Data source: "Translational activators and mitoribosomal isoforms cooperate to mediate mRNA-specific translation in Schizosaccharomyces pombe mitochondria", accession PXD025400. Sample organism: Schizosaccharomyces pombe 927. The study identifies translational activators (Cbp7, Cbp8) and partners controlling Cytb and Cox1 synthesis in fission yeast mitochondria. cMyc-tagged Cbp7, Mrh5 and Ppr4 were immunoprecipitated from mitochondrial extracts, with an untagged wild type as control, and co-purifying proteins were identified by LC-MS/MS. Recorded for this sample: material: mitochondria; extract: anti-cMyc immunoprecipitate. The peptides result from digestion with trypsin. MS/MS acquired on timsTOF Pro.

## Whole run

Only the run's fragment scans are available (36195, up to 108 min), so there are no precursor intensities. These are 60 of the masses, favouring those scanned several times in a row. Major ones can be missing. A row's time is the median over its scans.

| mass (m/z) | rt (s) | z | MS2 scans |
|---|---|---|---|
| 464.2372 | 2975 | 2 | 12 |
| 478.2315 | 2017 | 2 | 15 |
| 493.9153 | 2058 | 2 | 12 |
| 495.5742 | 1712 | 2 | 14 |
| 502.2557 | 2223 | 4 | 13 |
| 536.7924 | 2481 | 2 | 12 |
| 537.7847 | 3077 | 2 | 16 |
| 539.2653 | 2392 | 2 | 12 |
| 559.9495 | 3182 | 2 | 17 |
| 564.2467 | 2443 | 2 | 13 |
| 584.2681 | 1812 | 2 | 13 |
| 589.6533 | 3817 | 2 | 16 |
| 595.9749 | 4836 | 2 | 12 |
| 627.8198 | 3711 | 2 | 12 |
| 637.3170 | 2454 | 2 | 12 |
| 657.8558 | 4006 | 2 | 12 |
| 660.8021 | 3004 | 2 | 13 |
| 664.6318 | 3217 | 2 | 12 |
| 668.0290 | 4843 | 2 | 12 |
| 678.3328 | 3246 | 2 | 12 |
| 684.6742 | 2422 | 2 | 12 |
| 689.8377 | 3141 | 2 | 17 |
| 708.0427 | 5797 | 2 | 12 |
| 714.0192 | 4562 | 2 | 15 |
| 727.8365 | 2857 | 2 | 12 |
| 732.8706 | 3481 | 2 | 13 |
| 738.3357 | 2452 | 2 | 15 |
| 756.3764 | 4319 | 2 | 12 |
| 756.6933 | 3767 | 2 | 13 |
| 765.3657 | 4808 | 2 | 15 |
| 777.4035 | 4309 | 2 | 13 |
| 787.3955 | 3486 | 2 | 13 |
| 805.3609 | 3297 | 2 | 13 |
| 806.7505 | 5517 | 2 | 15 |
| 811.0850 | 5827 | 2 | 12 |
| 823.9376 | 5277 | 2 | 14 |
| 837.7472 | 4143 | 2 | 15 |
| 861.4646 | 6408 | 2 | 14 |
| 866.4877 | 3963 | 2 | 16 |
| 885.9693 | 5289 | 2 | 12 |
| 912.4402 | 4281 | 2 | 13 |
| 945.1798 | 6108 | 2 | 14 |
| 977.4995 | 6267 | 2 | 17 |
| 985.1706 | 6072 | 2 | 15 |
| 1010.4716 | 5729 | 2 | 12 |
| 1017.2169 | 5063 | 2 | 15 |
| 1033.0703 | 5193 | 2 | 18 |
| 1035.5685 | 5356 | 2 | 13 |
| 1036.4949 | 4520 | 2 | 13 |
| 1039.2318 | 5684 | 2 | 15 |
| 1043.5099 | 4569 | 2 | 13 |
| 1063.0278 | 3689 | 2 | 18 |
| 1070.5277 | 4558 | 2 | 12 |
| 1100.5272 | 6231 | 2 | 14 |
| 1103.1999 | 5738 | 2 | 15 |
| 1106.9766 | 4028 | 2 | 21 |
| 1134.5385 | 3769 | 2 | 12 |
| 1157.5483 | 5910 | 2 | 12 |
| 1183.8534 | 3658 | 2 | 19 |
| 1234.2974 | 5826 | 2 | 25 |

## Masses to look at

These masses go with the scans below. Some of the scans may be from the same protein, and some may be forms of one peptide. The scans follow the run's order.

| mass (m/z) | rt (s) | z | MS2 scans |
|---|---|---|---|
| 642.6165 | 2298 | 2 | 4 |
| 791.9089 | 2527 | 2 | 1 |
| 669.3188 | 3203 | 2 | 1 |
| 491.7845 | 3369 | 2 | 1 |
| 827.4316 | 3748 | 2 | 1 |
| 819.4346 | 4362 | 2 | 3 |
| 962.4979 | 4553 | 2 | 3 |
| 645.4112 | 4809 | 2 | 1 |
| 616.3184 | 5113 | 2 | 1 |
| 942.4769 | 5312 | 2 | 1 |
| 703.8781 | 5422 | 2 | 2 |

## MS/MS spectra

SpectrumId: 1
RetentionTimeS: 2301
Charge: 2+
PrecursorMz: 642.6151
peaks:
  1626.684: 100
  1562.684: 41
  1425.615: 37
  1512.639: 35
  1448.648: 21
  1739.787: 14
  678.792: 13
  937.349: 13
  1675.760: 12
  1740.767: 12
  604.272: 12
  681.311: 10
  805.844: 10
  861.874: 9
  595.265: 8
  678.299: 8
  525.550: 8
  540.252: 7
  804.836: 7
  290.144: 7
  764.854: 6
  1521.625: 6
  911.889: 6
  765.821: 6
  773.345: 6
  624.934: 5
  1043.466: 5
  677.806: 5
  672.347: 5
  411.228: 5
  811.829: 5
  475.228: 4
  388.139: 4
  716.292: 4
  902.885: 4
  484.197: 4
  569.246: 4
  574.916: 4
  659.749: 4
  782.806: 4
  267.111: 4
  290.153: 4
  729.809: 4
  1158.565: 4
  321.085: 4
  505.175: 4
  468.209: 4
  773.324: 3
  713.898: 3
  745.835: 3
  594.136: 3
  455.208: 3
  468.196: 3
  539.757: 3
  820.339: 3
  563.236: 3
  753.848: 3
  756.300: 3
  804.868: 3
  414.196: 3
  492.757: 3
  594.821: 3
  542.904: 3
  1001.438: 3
Peak assignments: none
Peptide: unassigned

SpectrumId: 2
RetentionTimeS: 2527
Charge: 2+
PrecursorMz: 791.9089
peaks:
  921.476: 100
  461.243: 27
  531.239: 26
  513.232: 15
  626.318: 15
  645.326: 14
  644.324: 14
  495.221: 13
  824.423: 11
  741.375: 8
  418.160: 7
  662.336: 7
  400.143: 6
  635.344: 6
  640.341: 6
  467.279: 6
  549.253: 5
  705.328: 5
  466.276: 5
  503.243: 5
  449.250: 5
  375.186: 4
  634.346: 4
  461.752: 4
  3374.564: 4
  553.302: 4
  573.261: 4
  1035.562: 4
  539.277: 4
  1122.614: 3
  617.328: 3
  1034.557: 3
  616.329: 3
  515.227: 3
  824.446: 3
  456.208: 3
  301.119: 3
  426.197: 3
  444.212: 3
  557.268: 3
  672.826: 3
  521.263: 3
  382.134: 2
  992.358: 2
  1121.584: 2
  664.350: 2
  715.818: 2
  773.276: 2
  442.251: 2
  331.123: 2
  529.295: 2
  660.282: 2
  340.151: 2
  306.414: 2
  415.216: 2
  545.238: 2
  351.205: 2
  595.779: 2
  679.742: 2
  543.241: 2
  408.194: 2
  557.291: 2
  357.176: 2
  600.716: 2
Peak assignments: b4-H2O at 357.18 | b4 at 375.19 | b5-H2O at 444.21 | y4-NH3 at 449.25 | PPSSS internal at 456.21 | y9^2 at 461.24 | y4 at 466.28 | b6-H2O at 531.24 | b6 at 549.25 | y5 at 553.30 | y6 at 640.34 | b7-H2O at 644.32 | b7 at 662.34 | b8-H2O at 741.38 | y8 at 824.42 | y9 at 921.48 | y10 at 1034.56 | y10 M+1 at 1035.56 | y11 at 1121.58
Peptide: ISSSSSIPPSSSPPPR (confidence 99%)

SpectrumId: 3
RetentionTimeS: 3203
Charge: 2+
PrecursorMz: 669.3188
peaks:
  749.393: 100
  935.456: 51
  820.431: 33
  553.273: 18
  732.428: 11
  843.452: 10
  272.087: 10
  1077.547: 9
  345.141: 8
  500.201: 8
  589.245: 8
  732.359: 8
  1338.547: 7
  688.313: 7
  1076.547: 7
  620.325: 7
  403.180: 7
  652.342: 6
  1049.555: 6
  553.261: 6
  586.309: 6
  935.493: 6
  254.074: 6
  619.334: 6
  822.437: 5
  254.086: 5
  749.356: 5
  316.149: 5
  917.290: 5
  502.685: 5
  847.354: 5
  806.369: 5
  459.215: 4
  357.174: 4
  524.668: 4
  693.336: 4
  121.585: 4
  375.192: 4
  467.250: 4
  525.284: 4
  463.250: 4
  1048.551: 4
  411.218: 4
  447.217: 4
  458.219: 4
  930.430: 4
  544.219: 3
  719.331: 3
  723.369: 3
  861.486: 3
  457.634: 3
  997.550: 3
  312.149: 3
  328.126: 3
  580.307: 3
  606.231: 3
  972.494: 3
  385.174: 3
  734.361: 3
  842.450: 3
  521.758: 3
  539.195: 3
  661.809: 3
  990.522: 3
Peak assignments: b3-H2O at 272.09 | SLD internal at 316.15 | b4-H2O at 385.17 | b4 at 403.18 | b5-H2O at 500.20 | y4 at 553.27 | b6 at 589.25 | y5 at 652.34 | y6 at 749.39 | y7 at 820.43 | y8 at 935.46 | y9 at 1048.55
Peptide: DSSLDAPVSYQR (confidence 99%)

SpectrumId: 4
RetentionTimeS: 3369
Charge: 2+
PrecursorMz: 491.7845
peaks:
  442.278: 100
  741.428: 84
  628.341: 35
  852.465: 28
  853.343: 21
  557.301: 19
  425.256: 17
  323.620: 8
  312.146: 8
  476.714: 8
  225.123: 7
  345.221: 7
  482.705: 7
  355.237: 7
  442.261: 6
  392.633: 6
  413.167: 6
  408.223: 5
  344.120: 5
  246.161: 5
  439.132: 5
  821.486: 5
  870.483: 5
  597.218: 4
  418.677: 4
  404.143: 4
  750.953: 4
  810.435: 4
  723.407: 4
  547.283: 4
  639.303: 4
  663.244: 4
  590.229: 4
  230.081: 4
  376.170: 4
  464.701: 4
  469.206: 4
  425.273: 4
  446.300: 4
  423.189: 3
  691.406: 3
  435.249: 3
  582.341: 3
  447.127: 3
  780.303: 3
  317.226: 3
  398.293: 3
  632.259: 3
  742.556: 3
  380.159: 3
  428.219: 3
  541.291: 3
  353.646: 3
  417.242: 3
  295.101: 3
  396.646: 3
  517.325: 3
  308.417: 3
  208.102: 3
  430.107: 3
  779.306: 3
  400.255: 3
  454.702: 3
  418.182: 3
Peak assignments: b2-NH3 at 225.12 | y3 at 345.22 | b3 at 355.24 | y4-NH3 at 425.26 | y8^2 at 435.25 | y4 at 442.28 | b5 at 541.29 | y5 at 557.30 | y6 at 628.34 | y7-H2O at 723.41 | y7 at 741.43 | y8-NH3 at 852.47
Peptide: IQLADPVAR (confidence 99%)

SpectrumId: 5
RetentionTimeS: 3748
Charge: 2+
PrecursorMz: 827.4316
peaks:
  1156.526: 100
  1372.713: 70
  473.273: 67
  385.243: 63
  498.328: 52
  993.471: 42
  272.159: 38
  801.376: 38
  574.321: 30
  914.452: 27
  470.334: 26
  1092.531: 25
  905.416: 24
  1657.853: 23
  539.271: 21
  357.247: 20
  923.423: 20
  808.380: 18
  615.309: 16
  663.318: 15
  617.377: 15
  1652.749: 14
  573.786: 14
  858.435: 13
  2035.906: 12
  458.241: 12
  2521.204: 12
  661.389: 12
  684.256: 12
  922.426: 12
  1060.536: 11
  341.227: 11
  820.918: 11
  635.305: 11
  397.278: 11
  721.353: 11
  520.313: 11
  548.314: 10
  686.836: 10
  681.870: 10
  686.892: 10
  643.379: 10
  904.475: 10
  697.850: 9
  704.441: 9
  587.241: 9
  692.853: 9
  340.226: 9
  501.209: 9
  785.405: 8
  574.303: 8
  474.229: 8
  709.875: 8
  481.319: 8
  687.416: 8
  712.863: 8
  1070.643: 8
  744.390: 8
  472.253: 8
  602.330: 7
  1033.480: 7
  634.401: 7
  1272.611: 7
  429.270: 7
Peak assignments: b3 at 272.16 | a4 at 357.25 | b4 at 385.24 | GILI internal at 397.28 | a5 at 470.33 | y5 at 473.27 | b5 at 498.33 | y6 at 574.32 | y12^2 at 635.31 | b6-H2O at 643.38 | b6 at 661.39 | y7 at 721.35 | y8-CH4SO at 744.39 | y8 at 808.38 | y9 at 922.43 | y10 at 993.47 | y11-CH4SO at 1092.53 | y11 at 1156.53 | b14-CH4SO at 1372.71
Peptide: TGILIYANSM(ox)TPSAAK (confidence 99%)

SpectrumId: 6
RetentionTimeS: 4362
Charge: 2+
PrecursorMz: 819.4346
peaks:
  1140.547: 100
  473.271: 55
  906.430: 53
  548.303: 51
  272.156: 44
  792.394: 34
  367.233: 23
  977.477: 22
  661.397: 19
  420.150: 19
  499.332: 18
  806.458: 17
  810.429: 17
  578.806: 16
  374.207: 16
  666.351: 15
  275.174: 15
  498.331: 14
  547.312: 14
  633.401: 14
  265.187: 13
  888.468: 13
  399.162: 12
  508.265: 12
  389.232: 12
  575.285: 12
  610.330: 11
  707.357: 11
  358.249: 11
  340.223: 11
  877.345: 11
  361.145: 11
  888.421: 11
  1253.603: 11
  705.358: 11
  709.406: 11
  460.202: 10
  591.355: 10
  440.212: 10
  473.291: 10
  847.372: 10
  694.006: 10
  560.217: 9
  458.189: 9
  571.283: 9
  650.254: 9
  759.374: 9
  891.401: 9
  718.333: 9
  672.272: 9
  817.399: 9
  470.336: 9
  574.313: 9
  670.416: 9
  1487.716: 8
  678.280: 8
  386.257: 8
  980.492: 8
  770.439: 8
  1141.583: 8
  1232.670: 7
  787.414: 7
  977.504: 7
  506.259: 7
Relative to scan 5, the neutral mass is about 15.99 Da lighter. Shared peaks include scan 5's b3, b5, b6, y5 and y6. Shifted by that mass: scan 5's y7 to 705.36, y8 to 792.39, y9 to 906.43, y10 to 977.48, y11 to 1140.55.
Peak assignments: b3 at 272.16 | b4-H2O at 367.23 | a5 at 470.34 | y5 at 473.27 | b5 at 498.33 | y6 at 574.31 | b6 at 661.40 | y7 at 705.36 | y8 at 792.39 | parent-H2O^2 at 810.43 | y9-H2O at 888.42 | y9 at 906.43 | y10 at 977.48 | y11 at 1140.55 | y12 at 1253.60
Peptide: TGILIYANSMTPSAAK (confidence 99%)

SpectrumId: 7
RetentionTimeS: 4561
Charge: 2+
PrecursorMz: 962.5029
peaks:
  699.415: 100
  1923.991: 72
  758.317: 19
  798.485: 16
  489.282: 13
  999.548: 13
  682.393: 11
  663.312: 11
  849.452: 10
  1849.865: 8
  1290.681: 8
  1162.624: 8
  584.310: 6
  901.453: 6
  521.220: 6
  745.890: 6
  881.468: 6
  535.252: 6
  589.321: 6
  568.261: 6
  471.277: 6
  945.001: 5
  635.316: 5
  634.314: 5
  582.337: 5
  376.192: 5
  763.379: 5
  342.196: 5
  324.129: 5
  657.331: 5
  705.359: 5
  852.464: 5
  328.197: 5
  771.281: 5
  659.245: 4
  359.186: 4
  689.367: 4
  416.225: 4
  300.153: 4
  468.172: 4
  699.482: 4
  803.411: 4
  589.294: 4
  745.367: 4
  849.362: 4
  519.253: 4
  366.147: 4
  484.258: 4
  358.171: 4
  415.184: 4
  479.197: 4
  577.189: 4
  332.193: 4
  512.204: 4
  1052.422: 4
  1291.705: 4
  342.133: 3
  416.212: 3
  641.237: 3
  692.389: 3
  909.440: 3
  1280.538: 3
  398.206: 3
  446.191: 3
Peak assignments: y3 at 376.19 | SNVP internal at 398.21 | y4-H2O at 471.28 | y4 at 489.28 | b7 at 634.31 | y6-NH3 at 682.39 | y6 at 699.42 | y7 at 798.49 | y16^2 at 852.46 | y9 at 999.55 | y10 at 1162.62 | y11 at 1290.68 | parent at 1923.99
Peptide: YGVSGGIQYSNVPLINSR (confidence 90%)

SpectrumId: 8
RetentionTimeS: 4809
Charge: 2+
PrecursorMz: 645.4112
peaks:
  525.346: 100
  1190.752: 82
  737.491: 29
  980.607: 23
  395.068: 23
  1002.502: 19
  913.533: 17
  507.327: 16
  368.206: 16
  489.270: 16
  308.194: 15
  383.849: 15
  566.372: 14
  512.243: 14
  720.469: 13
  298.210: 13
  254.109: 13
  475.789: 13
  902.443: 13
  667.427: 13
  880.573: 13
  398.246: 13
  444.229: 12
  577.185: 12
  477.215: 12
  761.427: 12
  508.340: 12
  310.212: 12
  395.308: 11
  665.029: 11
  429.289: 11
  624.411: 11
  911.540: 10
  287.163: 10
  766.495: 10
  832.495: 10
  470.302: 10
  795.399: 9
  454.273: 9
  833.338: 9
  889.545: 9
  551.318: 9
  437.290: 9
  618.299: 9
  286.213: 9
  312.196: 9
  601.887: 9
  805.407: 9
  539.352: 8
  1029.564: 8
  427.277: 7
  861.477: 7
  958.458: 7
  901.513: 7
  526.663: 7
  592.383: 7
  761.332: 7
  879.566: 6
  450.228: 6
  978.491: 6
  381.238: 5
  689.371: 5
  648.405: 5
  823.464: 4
Peak assignments: b3 at 310.21 | y5 at 525.35 | y6 at 624.41 | b7-H2O at 648.41 | y7-NH3 at 720.47 | y7 at 737.49 | y9 at 879.57 | y10 at 980.61 | y12 at 1190.75
Peptide: VPLTAAIVPPLAK (confidence 99%)

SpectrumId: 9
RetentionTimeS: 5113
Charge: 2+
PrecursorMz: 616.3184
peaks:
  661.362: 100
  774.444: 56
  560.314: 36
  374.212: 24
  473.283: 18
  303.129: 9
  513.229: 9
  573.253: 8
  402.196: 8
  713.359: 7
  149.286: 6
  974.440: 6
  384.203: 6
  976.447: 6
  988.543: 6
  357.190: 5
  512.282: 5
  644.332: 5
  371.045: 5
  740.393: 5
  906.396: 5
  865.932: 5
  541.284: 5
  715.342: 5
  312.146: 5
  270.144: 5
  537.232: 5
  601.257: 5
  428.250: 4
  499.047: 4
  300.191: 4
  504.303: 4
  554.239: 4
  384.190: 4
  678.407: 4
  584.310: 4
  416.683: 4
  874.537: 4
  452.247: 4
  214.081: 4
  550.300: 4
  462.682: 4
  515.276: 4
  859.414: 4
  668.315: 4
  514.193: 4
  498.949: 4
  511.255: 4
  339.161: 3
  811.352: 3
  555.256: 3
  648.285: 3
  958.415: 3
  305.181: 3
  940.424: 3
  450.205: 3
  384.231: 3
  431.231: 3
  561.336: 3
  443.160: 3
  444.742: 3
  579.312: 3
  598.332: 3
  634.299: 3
Peak assignments: none
Peptide: unknown

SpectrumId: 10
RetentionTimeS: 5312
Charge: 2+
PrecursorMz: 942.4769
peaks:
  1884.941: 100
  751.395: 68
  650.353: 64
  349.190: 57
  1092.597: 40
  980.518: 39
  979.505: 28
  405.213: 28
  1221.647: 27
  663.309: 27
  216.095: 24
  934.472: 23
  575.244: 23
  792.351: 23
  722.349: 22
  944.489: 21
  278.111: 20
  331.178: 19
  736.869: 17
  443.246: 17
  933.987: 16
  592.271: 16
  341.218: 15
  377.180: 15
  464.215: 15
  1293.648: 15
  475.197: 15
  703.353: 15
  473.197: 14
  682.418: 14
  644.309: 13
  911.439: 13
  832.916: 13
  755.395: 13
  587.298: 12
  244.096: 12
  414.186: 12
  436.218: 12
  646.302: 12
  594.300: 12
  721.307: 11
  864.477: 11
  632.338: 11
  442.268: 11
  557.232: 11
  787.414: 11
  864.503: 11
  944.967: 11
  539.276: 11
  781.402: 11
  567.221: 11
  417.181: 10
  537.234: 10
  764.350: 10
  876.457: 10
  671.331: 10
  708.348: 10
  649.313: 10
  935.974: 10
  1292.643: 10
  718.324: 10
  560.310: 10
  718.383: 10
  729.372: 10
Peak assignments: b3 at 278.11 | a4 at 349.19 | b4 at 377.18 | y3-NH3 at 405.21 | a5 at 436.22 | LDLT internal at 443.25 | b5 at 464.22 | b6-NH3 at 575.24 | b6 at 592.27 | y5-H2O at 632.34 | y5 at 650.35 | b7 at 663.31 | y6 at 751.40 | b8 at 792.35 | y7 at 864.48 | y8 at 979.51 | y9 at 1092.60 | y10 at 1221.65
Peptide: GYGVSQAELDLTLDQFK (confidence 99%)

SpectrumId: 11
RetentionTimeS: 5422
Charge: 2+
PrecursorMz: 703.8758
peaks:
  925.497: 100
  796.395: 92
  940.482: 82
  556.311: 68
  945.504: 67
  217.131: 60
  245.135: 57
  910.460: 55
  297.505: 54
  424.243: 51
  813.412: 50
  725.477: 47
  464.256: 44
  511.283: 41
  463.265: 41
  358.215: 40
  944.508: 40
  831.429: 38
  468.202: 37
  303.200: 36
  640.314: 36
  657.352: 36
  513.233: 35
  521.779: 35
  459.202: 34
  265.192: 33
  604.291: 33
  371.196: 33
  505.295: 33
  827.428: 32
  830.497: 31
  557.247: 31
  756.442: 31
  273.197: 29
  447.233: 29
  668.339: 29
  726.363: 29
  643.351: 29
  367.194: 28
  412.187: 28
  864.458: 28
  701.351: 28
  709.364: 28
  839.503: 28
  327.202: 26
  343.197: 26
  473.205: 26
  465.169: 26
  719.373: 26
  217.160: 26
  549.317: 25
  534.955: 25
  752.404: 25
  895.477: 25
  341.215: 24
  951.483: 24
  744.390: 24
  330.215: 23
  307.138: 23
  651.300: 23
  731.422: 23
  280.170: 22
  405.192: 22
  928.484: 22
Peak assignments: b3 at 341.22 | b5 at 556.31 | b6 at 643.35 | b7 at 744.39 | b8-H2O at 813.41 | b8 at 831.43 | b9 at 944.51
Peptide: LQVNTSTSLPFIS (confidence 90%)

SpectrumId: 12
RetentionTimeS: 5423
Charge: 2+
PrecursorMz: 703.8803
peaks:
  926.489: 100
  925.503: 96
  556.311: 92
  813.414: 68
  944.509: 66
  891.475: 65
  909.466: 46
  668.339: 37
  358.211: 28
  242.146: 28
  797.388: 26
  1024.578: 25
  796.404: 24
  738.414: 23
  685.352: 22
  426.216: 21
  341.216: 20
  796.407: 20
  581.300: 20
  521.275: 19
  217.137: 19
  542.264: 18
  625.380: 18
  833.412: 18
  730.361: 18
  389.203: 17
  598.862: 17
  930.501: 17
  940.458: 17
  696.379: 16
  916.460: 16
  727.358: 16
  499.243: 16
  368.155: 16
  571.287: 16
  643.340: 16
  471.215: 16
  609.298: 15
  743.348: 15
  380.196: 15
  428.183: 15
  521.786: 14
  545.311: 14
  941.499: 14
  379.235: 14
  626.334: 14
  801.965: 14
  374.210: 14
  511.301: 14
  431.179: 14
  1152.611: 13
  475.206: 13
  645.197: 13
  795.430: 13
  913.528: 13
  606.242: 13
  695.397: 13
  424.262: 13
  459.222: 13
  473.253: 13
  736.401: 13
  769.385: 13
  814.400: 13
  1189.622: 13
Same precursor as scan 11 and at about the same time. Recurring here: scan 11's b3, b5, b6 and b9.
Peak assignments: b2 at 242.15 | b3 at 341.22 | LPF internal at 358.21 | STSL internal at 389.20 | b5 at 556.31 | b6 at 643.34 | b7-NH3 at 727.36 | b8-H2O at 813.41 | b8-NH3 at 814.40 | b9-H2O at 926.49 | b9 at 944.51
Peptide: LQVNTSTSLPFIS (confidence 90%)

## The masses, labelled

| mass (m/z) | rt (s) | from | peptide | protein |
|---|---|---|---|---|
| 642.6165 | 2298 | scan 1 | no label | - |
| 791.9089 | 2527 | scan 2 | ISSSSSIPPSSSPPPR | SPBC106.07c |
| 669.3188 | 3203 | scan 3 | DSSLDAPVSYQR | mrp51 |
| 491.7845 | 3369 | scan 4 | IQLADPVAR | rpb5 |
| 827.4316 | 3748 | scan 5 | TGILIYANSM(ox)TPSAAK | rpb5 |
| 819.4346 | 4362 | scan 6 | TGILIYANSMTPSAAK | rpb5 |
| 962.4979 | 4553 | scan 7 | YGVSGGIQYSNVPLINSR | mrp51 |
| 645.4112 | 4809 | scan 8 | VPLTAAIVPPLAK | SPBC106.07c |
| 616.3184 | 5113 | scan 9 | no label | - |
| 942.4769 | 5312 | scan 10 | GYGVSQAELDLTLDQFK | rpb5 |
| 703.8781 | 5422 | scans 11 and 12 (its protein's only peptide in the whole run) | LQVNTSTSLPFIS | nup45 (rests on one peptide) |

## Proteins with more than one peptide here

- Scans 2 and 8: 2 peptides of Uncharacterized protein C106.07c (SPBC106.07c, Q9URV4). These scans cover residues 32-47 and 146-158 of its 167 residues.
- Scans 3 and 7: 2 peptides of Small ribosomal subunit protein bS1m (mrp51, O42855). These scans cover residues 139-156 and 264-275 of its 303 residues.
- Scans 4, 5, 6 and 10: 3 peptides of DNA-directed RNA polymerases I, II, and III subunit RPABC1 (rpb5, Q09191). These scans cover residues 26-42, 101-116 and 173-181 of its 210 residues.